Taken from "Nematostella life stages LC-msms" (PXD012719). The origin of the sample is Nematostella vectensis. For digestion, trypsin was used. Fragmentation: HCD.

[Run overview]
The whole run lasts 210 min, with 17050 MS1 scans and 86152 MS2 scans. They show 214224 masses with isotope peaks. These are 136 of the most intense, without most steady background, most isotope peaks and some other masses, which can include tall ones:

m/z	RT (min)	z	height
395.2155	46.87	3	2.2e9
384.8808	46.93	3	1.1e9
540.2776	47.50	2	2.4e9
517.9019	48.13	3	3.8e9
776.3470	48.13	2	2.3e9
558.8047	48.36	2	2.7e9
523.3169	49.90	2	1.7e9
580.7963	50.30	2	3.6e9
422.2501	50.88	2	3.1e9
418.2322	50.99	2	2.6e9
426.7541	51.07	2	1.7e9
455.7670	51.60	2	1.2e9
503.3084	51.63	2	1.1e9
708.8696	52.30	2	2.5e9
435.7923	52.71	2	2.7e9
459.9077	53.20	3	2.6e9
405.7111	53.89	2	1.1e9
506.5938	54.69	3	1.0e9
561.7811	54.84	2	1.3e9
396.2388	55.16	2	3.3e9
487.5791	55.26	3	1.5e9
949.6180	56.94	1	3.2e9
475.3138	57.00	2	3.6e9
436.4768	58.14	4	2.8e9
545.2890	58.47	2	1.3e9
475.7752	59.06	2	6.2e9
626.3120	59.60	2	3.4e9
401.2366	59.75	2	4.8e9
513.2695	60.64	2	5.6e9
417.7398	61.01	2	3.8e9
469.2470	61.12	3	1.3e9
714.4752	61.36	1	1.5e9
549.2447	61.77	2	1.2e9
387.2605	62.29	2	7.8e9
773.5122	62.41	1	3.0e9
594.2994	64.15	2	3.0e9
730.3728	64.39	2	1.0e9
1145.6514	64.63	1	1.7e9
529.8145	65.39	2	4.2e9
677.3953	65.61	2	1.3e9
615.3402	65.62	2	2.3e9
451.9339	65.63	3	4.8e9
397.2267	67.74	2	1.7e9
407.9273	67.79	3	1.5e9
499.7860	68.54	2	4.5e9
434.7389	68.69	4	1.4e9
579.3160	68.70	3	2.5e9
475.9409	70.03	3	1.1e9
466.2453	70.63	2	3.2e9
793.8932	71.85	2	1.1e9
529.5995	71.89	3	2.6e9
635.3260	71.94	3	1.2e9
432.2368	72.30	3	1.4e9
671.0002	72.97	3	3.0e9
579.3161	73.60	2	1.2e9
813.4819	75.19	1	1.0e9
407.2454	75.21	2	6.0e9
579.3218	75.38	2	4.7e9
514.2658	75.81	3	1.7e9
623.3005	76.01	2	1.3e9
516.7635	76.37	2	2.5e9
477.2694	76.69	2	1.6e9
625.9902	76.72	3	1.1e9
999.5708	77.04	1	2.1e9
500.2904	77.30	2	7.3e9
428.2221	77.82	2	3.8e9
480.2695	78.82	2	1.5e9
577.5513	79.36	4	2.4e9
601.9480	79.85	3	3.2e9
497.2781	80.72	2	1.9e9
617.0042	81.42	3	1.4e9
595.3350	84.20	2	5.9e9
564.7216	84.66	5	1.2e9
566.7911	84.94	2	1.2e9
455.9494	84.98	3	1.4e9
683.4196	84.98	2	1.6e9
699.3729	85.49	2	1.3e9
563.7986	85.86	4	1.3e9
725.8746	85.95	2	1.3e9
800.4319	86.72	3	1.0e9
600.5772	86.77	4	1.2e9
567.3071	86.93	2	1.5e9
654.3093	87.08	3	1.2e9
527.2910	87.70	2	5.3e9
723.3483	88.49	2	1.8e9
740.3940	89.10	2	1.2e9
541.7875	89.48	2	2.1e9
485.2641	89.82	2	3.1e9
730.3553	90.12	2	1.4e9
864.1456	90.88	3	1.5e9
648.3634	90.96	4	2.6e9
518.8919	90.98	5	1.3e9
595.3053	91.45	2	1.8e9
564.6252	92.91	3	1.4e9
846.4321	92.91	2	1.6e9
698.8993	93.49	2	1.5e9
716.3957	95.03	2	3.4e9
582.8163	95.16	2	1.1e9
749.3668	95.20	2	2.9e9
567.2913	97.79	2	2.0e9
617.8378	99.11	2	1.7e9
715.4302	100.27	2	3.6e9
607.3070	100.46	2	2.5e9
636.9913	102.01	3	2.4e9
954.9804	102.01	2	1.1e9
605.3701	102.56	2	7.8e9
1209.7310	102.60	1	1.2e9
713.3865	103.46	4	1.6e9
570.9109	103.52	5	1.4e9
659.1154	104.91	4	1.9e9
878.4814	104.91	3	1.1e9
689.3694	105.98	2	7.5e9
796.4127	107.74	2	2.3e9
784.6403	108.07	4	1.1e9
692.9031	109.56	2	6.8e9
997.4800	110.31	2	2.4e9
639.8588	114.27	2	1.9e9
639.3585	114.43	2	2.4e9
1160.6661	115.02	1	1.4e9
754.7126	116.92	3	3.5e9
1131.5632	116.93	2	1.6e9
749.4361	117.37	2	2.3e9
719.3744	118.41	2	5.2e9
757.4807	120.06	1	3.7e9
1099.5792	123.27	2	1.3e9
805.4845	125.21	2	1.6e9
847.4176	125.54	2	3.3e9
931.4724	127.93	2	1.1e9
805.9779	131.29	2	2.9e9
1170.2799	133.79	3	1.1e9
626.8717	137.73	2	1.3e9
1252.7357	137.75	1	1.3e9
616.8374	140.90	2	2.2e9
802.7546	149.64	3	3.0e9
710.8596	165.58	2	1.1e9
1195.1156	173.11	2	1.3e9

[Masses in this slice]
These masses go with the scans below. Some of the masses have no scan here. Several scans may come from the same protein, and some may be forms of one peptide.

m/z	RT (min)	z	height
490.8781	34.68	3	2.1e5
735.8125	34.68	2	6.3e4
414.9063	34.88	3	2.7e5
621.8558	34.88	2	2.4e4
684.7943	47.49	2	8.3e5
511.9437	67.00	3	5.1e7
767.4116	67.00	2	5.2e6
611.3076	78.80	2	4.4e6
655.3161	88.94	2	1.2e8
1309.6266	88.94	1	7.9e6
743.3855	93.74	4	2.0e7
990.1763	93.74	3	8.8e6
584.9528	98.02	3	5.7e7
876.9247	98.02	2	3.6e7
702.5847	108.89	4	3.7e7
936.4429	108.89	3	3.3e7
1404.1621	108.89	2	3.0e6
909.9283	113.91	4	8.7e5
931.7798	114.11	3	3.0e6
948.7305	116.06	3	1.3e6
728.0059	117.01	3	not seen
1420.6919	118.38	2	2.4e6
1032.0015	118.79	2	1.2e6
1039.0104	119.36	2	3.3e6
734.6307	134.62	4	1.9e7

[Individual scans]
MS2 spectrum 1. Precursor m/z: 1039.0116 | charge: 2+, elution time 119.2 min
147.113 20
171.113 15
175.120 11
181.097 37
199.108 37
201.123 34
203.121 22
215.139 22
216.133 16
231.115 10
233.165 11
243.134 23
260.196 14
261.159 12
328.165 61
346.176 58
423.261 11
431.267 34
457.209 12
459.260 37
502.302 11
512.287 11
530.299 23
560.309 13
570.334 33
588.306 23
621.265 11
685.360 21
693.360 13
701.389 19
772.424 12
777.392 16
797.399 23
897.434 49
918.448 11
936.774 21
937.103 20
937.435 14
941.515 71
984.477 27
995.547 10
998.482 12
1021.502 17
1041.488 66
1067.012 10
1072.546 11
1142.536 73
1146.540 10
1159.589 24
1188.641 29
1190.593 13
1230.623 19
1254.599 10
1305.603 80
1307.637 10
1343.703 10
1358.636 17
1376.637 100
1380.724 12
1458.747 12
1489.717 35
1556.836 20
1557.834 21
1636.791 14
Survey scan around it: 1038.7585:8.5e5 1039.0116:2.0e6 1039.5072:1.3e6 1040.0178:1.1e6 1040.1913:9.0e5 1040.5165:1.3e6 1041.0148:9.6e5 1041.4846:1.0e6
Fragment assignments:
147.113 y1
260.196 y2
423.261 y3
570.334 y4
685.360 y5
897.434 y7
984.477 y8
1041.488 y9
1142.536 y10
1305.603 y11
1376.637 y12
1489.717 y13
1636.791 y14
588.306 b5
701.389 b6
772.424 b7
1358.636 y12-H2O
560.309 a5
Possible peptides:
1. LE[Methyl]PSFIAYTGSPDDFYIK - 40%

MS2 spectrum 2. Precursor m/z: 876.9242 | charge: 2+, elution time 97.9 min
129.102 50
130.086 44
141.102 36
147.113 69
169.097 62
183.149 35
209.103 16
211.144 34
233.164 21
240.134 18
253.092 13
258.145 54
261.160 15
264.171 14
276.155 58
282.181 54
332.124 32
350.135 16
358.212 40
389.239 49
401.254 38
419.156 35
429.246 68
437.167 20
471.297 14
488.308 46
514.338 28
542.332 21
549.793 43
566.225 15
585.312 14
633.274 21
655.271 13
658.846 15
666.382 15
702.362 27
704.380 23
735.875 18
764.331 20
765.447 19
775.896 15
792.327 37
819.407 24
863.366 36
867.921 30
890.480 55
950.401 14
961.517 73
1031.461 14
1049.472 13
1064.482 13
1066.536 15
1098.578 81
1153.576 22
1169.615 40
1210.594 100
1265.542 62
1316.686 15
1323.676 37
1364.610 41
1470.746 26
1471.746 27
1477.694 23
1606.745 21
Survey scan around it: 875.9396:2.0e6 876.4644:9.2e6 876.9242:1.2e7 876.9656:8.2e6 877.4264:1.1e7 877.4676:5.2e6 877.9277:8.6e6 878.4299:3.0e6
Fragment assignments:
147.113 y1
276.155 y2
389.239 y3
488.308 y4
704.380 y6
890.480 y8
961.517 y9
1098.578 y10
549.793 y10++
1169.615 y11
585.312 y11++
1316.686 y12
658.846 y12++
702.362 y13++
775.896 y14++
819.407 y15++
350.135 b3
437.167 b4
655.271 b6
792.327 b7
863.366 b8
950.401 b9
1049.472 b10
1265.542 b12
633.274 b12++
1364.610 b13
1477.694 b14
1606.745 b15
129.102 y1-H2O
130.086 y1-NH3
258.145 y2-H2O
332.124 b3-H2O
419.156 b4-H2O
566.225 b5-H2O
1031.461 b10-H2O
764.331 a7
867.921 p-H2O++
209.103 AH internal
Possible peptides:
1. DSFSFAHASVTDVLEK - 99%
Apparently also in the isolation window: APIFIGSADDVKDYLK, charge 2, m/z 876.46; its peaks: b2 169.097, b3 282.181, b4 429.246, b5 542.332, y5 666.382, y6 765.447, y9 1066.536, y10 1153.576, y11 1210.594, y12 1323.676, y13 1470.746

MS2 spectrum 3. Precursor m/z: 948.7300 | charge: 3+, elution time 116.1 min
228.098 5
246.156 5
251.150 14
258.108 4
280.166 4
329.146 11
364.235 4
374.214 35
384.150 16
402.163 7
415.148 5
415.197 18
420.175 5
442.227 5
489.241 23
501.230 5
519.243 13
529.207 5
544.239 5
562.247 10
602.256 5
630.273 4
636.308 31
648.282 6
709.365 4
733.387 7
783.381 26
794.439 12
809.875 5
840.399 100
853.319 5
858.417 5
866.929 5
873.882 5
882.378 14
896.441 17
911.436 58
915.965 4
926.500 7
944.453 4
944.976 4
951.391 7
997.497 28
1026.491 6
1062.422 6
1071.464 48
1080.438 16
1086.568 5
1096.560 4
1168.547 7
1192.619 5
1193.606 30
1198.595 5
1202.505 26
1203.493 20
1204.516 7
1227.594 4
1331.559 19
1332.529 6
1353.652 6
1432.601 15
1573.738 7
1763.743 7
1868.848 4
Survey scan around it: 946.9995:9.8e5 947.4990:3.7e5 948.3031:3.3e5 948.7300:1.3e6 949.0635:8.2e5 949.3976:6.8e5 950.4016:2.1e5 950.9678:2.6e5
Fragment assignments: -
Possible peptides: unassigned

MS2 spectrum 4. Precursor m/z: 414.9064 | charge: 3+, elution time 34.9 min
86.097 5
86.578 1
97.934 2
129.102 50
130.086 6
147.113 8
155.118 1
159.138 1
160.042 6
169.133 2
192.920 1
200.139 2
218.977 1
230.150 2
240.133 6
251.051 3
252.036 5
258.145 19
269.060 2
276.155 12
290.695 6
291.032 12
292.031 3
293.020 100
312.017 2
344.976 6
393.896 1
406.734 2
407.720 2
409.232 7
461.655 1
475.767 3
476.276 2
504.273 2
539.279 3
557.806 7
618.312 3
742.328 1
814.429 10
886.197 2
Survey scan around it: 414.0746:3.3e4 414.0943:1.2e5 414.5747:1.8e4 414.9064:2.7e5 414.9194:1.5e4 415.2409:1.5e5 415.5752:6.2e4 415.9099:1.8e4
Fragment assignments:
147.113 y1
276.155 y2
504.273 y4
618.312 y5
814.429 y7
407.720 y7++
557.806 y10++
200.139 b2
129.102 y1-H2O
130.086 y1-NH3
258.145 y2-H2O
475.767 b9-NH3++
409.232 p-NH3+++
539.279 PVNLD internal
86.097 imm(L/I)
Possible peptides:
1. KATKPVNLDEK - 99%

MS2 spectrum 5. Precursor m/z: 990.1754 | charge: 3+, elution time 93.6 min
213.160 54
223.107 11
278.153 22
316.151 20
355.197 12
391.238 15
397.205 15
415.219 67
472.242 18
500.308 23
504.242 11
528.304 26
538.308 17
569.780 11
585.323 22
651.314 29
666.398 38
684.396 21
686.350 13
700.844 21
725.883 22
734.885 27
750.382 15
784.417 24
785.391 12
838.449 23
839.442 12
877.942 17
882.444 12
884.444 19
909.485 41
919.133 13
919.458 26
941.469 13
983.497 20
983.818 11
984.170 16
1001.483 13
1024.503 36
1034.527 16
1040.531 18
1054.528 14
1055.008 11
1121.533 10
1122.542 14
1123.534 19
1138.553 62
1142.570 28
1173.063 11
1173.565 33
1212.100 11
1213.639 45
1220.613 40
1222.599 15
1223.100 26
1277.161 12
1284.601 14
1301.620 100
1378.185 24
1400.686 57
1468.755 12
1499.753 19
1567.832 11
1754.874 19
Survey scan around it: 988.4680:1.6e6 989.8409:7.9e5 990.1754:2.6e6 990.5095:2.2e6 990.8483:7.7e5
Fragment assignments:
278.153 y2
391.238 y3
538.308 y4
666.398 y5
838.449 y7
909.485 y8
1024.503 y9
1138.553 y10
569.780 y10++
1301.620 y11
651.314 y11++
1400.686 y12
700.844 y12++
1499.753 y13
750.382 y13++
1754.874 y16
877.942 y16++
1034.527 y19++
1142.570 y21++
1220.613 y23++
1277.161 y24++
1378.185 y26++
213.160 b2
415.219 b4
528.304 b5
585.323 b6
684.396 b7
1213.639 b12
1468.755 b15
734.885 b15++
1567.832 b16
784.417 b16++
504.242 y9-NH3++
1121.533 y10-NH3
1284.601 y11-NH3
1212.100 y23-NH3++
397.205 b4-H2O
725.883 b15-H2O++
500.308 a5
984.170 p-NH3+++
316.151 LSD internal
355.197 PSAV internal
1122.542 y10-NH3 M+1
Possible peptides:
1. VLSDIGVTDKANPSAVVYNDAGDKFLMK at M+1 - 99%

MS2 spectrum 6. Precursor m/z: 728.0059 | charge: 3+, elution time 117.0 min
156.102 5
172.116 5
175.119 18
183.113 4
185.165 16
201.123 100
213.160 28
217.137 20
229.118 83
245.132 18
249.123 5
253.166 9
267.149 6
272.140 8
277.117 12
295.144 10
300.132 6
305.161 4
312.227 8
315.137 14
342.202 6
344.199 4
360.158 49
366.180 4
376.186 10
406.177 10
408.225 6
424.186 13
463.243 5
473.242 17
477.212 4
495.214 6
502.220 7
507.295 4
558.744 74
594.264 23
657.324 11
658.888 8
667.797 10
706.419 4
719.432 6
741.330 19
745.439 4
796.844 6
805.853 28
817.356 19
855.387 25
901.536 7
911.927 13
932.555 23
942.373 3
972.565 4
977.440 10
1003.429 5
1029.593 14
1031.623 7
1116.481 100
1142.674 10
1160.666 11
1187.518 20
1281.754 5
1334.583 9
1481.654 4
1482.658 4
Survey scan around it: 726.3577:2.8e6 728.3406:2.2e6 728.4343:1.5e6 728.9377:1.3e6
Fragment assignments:
175.119 y1
463.243 y3
657.324 y5
817.356 y6
1003.429 y7
502.220 y7++
1116.481 y8
558.744 y8++
1187.518 y9
594.264 y9++
1334.583 y10
667.797 y10++
1481.654 y11
741.330 y11++
805.853 y12++
855.387 y13++
911.927 y14++
977.440 y15++
229.118 b2
360.158 b3
473.242 b4
796.844 y12-H2O++
201.123 a2
185.165 LV-CO internal
213.160 LV internal
217.137 IM-CO internal
245.132 IM internal
249.123 EF-CO internal
267.149 FF-CO internal
272.140 P[Oxidation]W-CO internal
277.117 EF internal
295.144 FF internal
300.132 P[Oxidation]W internal
342.202 LVE internal
344.199 MLV internal
366.180 FFA internal
376.186 VEF internal
406.177 EFF-H2O internal
424.186 EFF internal
1482.658 y11 M+1
Possible peptides:
1. DIMLVEFFAP[Oxidation]WC[Carbamidomethyl]GHC[Carbamidomethyl]KR - 95%

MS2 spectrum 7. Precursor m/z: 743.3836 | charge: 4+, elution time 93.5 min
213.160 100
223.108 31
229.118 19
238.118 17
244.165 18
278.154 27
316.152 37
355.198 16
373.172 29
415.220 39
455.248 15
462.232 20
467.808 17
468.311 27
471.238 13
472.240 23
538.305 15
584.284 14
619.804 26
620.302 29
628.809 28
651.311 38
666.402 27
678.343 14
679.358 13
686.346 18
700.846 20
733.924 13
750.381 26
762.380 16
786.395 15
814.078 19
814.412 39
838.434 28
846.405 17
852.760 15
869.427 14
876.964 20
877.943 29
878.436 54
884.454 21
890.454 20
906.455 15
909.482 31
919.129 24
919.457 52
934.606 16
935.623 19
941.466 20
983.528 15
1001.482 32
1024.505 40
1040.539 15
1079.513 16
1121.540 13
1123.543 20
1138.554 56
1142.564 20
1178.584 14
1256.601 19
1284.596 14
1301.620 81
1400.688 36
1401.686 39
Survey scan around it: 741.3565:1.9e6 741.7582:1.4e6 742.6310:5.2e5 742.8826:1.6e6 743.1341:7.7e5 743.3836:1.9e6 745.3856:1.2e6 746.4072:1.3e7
Fragment assignments:
278.154 y2
538.305 y4
666.402 y5
909.482 y8
455.248 y8++
1024.505 y9
1138.554 y10
1301.620 y11
651.311 y11++
1400.688 y12
700.846 y12++
750.381 y13++
877.943 y16++
1142.564 y21++
814.078 y23+++
919.129 y26+++
213.160 b2
415.220 b4
1121.540 y10-NH3
1284.596 y11-NH3
869.427 y16-NH3++
229.118 DI internal
316.152 LSD internal
355.198 PSAV internal
373.172 SDIG internal
814.412 y23+++ M+1
919.457 y26+++ M+1
1401.686 y12 M+1
Possible peptides:
1. VLSDIGVTDKANPSAVVYNDAGDKFLMK at M+3 - 95%
2. VLSDIGVTDKAN[Deamidated]PSAVVYNDAGDKFLMK at M+2 - 5%

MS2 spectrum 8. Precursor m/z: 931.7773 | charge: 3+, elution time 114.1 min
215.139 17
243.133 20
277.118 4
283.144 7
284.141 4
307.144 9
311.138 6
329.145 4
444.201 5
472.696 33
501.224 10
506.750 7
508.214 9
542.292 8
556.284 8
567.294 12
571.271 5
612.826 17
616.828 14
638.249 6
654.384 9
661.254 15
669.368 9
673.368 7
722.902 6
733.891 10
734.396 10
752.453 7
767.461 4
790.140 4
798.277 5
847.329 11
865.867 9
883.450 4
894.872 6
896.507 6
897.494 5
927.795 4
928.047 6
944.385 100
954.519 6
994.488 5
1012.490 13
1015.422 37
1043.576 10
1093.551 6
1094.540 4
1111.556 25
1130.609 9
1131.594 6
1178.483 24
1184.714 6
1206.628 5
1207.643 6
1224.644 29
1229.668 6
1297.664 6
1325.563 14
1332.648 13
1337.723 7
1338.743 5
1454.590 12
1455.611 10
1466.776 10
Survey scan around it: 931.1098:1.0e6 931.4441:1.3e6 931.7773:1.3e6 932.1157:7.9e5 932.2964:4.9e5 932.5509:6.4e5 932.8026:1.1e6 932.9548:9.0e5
Fragment assignments:
307.144 y2
444.201 y3
501.224 y4
661.254 y5
847.329 y6
944.385 y7
472.696 y7++
1015.422 y8
508.214 y8++
1178.483 y9
1325.563 y10
1454.590 y11
243.133 b2
571.271 b5
1012.490 b9
506.750 b9++
1111.556 b10
556.284 b10++
1224.644 b11
612.826 b11++
1337.723 b12
669.368 b12++
1466.776 b13
733.891 b13++
994.488 b9-H2O
1093.551 b10-H2O
1094.540 b10-NH3
1206.628 b11-H2O
215.139 a2
277.118 EF internal
283.144 FY-CO internal
284.141 PW internal
311.138 FY internal
329.145 VND internal
638.249 PWC[Carbamidomethyl]GH internal
654.384 PTKDVL internal
798.277 PWC[Carbamidomethyl]GHC[Carbamidomethyl] internal
734.396 b13++ M+1
Possible peptides:
1. EIVNDPTKDVLIEFYAPWC[Carbamidomethyl]GHC[Carbamidomethyl]K at M+2 - 99%

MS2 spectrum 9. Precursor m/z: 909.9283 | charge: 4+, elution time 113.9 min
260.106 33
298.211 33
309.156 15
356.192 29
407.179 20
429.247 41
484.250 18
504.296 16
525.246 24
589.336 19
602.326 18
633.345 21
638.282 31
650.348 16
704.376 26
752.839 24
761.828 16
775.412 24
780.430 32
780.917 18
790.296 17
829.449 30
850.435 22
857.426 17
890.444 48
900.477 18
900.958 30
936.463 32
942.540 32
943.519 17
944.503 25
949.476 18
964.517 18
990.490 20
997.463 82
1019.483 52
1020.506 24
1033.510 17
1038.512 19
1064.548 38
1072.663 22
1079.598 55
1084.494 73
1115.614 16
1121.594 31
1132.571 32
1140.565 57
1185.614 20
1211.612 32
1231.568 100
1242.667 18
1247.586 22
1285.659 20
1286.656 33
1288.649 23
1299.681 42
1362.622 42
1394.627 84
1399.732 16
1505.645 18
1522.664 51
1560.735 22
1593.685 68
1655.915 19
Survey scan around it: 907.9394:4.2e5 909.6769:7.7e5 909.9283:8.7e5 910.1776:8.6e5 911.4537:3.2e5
Fragment assignments:
1140.565 y10
1211.612 y11
1560.735 y13
936.463 y16++
1038.512 y18++
790.296 b8
Possible peptides:
1. MDATANDAPPNFSVQGFPTIYWAPANNKENPEK at M+2 - 55%

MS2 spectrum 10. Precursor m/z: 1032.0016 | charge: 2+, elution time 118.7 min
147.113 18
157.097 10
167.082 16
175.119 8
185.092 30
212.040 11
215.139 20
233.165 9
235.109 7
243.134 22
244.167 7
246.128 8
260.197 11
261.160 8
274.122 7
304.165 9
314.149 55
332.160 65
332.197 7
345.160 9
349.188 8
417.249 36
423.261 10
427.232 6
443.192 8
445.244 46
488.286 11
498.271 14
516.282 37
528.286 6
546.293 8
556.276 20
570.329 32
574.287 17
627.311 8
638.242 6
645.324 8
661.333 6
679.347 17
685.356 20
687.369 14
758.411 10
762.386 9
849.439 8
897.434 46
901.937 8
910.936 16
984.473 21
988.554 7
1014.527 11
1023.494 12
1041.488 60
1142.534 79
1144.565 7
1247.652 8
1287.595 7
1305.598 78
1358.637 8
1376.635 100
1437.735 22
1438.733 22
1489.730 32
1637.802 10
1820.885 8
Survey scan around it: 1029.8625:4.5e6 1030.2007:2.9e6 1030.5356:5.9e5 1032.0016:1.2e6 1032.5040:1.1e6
Fragment assignments:
147.113 y1
260.197 y2
423.261 y3
570.329 y4
685.356 y5
897.434 y7
984.473 y8
1041.488 y9
1142.534 y10
1305.598 y11
1376.635 y12
1489.730 y13
1820.885 y16
910.936 y16++
243.134 b2
574.287 b5
687.369 b6
758.411 b7
1287.595 y11-H2O
1358.637 y12-H2O
901.937 y16-H2O++
556.276 b5-H2O
215.139 a2
546.293 a5
1023.494 p-NH3++
157.097 PS-CO internal
167.082 PS-H2O internal
185.092 PS internal
233.165 FI-CO internal
235.109 SF internal
261.160 FI internal
314.149 PSF-H2O internal
332.160 PSF internal
332.197 FIA internal
445.244 PSFI internal
516.282 PSFIA internal
638.242 PDDFY internal
679.347 PSFIAY internal
Possible peptides:
1. LEPSFIAYTGSPDDFYIK - 99%

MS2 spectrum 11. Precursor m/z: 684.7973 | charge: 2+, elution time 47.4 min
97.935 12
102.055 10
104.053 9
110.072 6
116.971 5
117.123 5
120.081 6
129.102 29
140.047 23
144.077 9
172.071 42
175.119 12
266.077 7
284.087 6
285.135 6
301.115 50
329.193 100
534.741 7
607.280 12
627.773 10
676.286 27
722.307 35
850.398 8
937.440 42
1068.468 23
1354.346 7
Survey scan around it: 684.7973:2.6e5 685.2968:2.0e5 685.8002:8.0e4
Fragment assignments:
175.119 y1
329.193 y3
607.280 y5
722.307 y6
850.398 y7
937.440 y8
1068.468 y9
534.741 y9++
627.773 y11++
172.071 b2
301.115 b3
284.087 b3-NH3
144.077 a2
676.286 p-NH3++
102.055 imm(E)
104.053 imm(M)
Possible peptides:
1. NGEMSKDYDGPR - 99%

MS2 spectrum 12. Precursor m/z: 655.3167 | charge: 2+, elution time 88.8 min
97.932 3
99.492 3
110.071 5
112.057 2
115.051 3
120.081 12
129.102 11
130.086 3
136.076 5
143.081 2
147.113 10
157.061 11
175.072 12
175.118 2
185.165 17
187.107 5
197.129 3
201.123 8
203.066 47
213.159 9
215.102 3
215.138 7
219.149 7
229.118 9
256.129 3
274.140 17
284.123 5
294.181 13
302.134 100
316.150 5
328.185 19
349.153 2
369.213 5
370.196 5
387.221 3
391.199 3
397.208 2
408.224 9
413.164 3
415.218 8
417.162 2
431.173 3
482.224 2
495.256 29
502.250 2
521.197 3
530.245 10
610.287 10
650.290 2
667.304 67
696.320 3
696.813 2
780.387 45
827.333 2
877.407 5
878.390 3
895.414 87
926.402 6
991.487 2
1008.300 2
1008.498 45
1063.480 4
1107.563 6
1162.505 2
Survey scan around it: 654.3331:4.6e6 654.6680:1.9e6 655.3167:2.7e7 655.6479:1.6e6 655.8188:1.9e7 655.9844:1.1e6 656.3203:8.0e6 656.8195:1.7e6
Fragment assignments:
147.113 y1
294.181 y2
408.224 y3
495.256 y4
610.287 y5
667.304 y6
780.387 y7
895.414 y8
1008.498 y9
1107.563 y10
203.066 b2
302.134 b3
415.218 b4
530.245 b5
129.102 y1-H2O
130.086 y1-NH3
391.199 y3-NH3
877.407 y8-H2O
878.390 y8-NH3
284.123 b3-H2O
397.208 b4-H2O
175.072 a2
274.140 a3
387.221 a4
502.250 a5
185.165 VL-CO internal
187.107 DV-CO internal
201.123 LD-CO internal
213.159 VL internal
215.102 DV internal
229.118 LD internal
328.185 DVL internal
349.153 SNF internal
120.081 imm(F)
Possible peptides:
1. SDVLDLGDSNFK - 99%

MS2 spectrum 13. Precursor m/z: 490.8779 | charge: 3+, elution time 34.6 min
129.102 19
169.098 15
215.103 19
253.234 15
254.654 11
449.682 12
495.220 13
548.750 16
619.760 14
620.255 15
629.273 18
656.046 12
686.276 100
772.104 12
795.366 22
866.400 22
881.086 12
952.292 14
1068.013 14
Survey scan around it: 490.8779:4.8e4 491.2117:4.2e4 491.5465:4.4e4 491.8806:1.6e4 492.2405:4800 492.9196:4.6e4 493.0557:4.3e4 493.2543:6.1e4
Fragment assignments:
495.220 y4
795.366 y7
866.400 y8
548.750 y10++
686.276 y12++
215.103 b2
129.102 y1-H2O
619.760 y11-H2O++
620.255 y11-NH3++
Possible peptides:
1. VDC[Carbamidomethyl]TEAGKDTC[Carbamidomethyl]SK - 99%

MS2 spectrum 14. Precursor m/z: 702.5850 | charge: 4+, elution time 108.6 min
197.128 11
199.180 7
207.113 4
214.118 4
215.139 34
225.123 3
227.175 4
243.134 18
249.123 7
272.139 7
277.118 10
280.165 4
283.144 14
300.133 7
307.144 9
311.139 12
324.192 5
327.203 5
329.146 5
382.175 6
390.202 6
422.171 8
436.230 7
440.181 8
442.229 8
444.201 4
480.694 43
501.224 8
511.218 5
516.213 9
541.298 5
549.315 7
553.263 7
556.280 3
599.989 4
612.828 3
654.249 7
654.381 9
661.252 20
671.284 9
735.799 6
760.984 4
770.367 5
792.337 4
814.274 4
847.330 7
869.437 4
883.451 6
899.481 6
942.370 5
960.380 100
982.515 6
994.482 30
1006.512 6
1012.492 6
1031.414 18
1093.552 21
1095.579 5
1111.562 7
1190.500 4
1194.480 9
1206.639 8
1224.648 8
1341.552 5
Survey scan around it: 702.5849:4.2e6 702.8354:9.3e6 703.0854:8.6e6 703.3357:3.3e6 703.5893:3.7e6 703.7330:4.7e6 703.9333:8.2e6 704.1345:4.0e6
Fragment assignments:
307.144 y2
444.201 y3
501.224 y4
661.252 y5
847.330 y6
960.380 y7
480.694 y7++
1031.414 y8
516.213 y8++
1194.480 y9
1341.552 y10
671.284 y10++
735.799 y11++
792.337 y12++
243.134 b2
1012.492 b9
1111.562 b10
556.280 b10++
1224.648 b11
612.828 b11++
225.123 b2-H2O
324.192 b3-H2O
553.263 b5-H2O
994.482 b9-H2O
1093.552 b10-H2O
1206.639 b11-H2O
215.139 a2
199.180 LI-CO internal
214.118 VN internal
227.175 LI internal
249.123 EF-CO internal
272.139 P[Oxidation]W-CO internal
277.118 EF internal
283.144 FY-CO internal
300.133 P[Oxidation]W internal
311.139 FY internal
327.203 IVN internal
329.146 VND internal
382.175 FYA internal
390.202 IEF internal
422.171 EFY-H2O internal
440.181 EFY internal
442.229 IVND internal
511.218 EFYA internal
541.298 PTKDV internal
654.249 P[Oxidation]WC[Carbamidomethyl]GH internal
654.381 PTKDVL internal
814.274 P[Oxidation]WC[Carbamidomethyl]GHC[Carbamidomethyl] internal
Possible peptides:
1. EIVNDPTKDVLIEFYAP[Oxidation]WC[Carbamidomethyl]GHC[Carbamidomethyl]K - 85%

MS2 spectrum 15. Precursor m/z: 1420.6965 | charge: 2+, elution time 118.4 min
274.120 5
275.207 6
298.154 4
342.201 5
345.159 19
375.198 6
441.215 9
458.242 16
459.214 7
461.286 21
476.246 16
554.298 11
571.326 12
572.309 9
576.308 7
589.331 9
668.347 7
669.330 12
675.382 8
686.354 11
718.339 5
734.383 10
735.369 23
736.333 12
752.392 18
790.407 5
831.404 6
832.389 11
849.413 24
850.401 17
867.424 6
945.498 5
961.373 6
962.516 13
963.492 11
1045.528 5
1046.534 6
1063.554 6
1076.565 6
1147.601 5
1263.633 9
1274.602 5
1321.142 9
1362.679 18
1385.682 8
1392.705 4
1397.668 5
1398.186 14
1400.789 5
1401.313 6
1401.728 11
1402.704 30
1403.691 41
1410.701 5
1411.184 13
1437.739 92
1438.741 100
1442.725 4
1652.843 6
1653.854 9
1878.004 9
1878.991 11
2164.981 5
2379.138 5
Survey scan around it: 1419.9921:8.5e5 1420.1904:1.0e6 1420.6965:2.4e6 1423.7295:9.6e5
Fragment assignments:
275.207 y2
461.286 y3
576.308 y4
675.382 y5
790.407 y6
1442.725 y11
1652.843 y13
1878.004 y15
961.373 b8
1410.701 p-H2O++
1411.184 p-NH3++
1653.854 y13 M+1
Possible peptides:
1. TPDNEEQFPKPLC[Carbamidomethyl]VVFFDVDWKK at M+2 - 75%
2. TPDN[Deamidated]EEQFPKPLC[Carbamidomethyl]VVFFDVDWKK at M+1 - 10%
3. TPDNEEQ[Deamidated]FPKPLC[Carbamidomethyl]VVFFDVDWKK at M+1 - 5%

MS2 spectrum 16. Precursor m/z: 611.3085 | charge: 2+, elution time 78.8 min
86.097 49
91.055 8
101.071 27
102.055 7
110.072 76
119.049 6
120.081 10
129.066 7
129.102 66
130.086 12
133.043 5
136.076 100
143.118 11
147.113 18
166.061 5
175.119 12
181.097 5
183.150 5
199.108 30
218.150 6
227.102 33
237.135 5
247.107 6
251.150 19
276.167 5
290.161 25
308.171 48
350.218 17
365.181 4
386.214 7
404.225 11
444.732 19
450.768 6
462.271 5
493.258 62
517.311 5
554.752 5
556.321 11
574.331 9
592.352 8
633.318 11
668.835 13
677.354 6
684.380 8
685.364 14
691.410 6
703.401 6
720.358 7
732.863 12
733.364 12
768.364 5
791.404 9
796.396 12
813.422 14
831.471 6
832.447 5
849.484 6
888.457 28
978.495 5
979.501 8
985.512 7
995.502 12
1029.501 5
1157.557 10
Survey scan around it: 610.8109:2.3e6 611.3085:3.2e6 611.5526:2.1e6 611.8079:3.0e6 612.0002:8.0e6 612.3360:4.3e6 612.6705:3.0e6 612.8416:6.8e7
Fragment assignments:
147.113 y1
703.401 y7
832.447 y8
995.502 y9
227.102 b2
129.102 y1-H2O
130.086 y1-NH3
199.108 a2
86.097 imm(L/I)
102.055 imm(E)
136.076 imm(Y)
Possible peptides:
1. PEYETAAEALK - 50%

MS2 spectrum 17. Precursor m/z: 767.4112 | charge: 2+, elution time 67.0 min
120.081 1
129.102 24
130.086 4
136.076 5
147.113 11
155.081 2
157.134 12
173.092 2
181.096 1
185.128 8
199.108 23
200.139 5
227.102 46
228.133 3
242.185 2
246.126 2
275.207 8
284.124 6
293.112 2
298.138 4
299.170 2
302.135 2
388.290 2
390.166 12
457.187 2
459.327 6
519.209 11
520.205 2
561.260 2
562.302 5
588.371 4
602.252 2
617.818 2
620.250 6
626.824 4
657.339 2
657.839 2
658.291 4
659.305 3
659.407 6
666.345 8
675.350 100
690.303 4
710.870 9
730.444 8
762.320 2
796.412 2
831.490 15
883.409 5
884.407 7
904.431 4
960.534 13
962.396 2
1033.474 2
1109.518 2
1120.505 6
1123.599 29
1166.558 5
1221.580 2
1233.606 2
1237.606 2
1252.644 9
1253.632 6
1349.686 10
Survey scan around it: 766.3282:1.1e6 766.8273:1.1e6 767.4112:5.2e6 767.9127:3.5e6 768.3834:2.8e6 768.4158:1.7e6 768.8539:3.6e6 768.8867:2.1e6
Fragment assignments:
147.113 y1
275.207 y2
388.290 y3
459.327 y4
588.371 y5
659.407 y6
730.444 y7
831.490 y8
960.534 y9
1123.599 y10
562.302 y10++
1252.644 y11
626.824 y11++
1349.686 y12
675.350 y12++
710.870 y13++
185.128 b2
129.102 y1-H2O
130.086 y1-NH3
617.818 y11-H2O++
666.345 y12-H2O++
157.134 a2
155.081 TA-H2O internal
173.092 TA internal
199.108 PE-CO internal
227.102 PE internal
242.185 LK internal
284.124 ETA-H2O internal
293.112 EY internal
298.138 APE internal
302.135 ETA internal
390.166 PEY internal
519.209 PEYE internal
136.076 imm(Y)
Possible peptides:
1. LAPEYETAAEALKK - 99%

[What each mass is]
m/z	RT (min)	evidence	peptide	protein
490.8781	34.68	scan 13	VDC[Carbamidomethyl]TEAGKDTC[Carbamidomethyl]SK	Protein disulfide-isomerase (A7SXD7)
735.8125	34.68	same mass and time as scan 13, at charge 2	VDC[Carbamidomethyl]TEAGKDTC[Carbamidomethyl]SK	Protein disulfide-isomerase (A7SXD7)
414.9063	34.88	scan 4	KATKPVNLDEK	Protein disulfide-isomerase (A7SXD7)
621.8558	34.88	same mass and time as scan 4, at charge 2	KATKPVNLDEK	Protein disulfide-isomerase (A7SXD7)
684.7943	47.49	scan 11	NGEMSKDYDGPR	Protein disulfide-isomerase (A7SXD7)
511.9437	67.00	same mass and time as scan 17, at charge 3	LAPEYETAAEALKK	Protein disulfide-isomerase (A7SXD7)
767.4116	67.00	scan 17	LAPEYETAAEALKK	Protein disulfide-isomerase (A7SXD7)
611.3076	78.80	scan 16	PEYETAAEALK (uncertain)	Protein disulfide-isomerase (A7SXD7), if the peptide is right
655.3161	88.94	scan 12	SDVLDLGDSNFK	Protein disulfide-isomerase (A7SXD7)
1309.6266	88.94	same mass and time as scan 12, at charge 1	SDVLDLGDSNFK	Protein disulfide-isomerase (A7SXD7)
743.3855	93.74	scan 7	VLSDIGVTDKANPSAVVYNDAGDKFLMK at M+3	Protein disulfide-isomerase (A7SXD7)
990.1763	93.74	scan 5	VLSDIGVTDKANPSAVVYNDAGDKFLMK at M+1	Protein disulfide-isomerase (A7SXD7)
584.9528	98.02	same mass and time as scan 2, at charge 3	DSFSFAHASVTDVLEK	Protein disulfide-isomerase (A7SXD7)
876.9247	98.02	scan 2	DSFSFAHASVTDVLEK	Protein disulfide-isomerase (A7SXD7)
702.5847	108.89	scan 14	EIVNDPTKDVLIEFYAP[Oxidation]WC[Carbamidomethyl]GHC[Carbamidomethyl]K	Protein disulfide-isomerase (A7SXD7)
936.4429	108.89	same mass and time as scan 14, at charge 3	EIVNDPTKDVLIEFYAP[Oxidation]WC[Carbamidomethyl]GHC[Carbamidomethyl]K	Protein disulfide-isomerase (A7SXD7)
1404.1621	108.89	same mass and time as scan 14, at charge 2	EIVNDPTKDVLIEFYAP[Oxidation]WC[Carbamidomethyl]GHC[Carbamidomethyl]K	Protein disulfide-isomerase (A7SXD7)
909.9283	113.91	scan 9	MDATANDAPPNFSVQGFPTIYWAPANNKENPEK at M+2 (uncertain)	Protein disulfide-isomerase (A7SXD7), if the peptide is right
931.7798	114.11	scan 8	EIVNDPTKDVLIEFYAPWC[Carbamidomethyl]GHC[Carbamidomethyl]K at M+2	Protein disulfide-isomerase (A7SXD7)
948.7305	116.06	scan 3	unassigned	-
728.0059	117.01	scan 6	DIMLVEFFAP[Oxidation]WC[Carbamidomethyl]GHC[Carbamidomethyl]KR	Protein disulfide-isomerase (A7SXD7)
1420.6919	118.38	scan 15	TPDNEEQFPKPLC[Carbamidomethyl]VVFFDVDWKK at M+2 (uncertain)	Protein disulfide-isomerase (A7SXD7)
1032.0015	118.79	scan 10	LEPSFIAYTGSPDDFYIK	Protein disulfide-isomerase (A7SXD7)
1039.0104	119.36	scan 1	LE[Methyl]PSFIAYTGSPDDFYIK (only a guess)	Protein disulfide-isomerase (A7SXD7), if the peptide is right
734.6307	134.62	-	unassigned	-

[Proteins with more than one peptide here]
- Scans 2, 4, 5, 6, 7, 8, 10, 11, 12, 13, 14, 15 and 17: 11 peptides of Protein disulfide-isomerase (NEMVEDRAFT_v1g218982, A7SXD7). These scans cover residues 18-29, 36-66, 76-88, 102-113, 174-189, 208-225, 240-262, 299-326, 373-395 and 468-478 of its 487 residues. Scans 1, 9 and 16 may belong here too.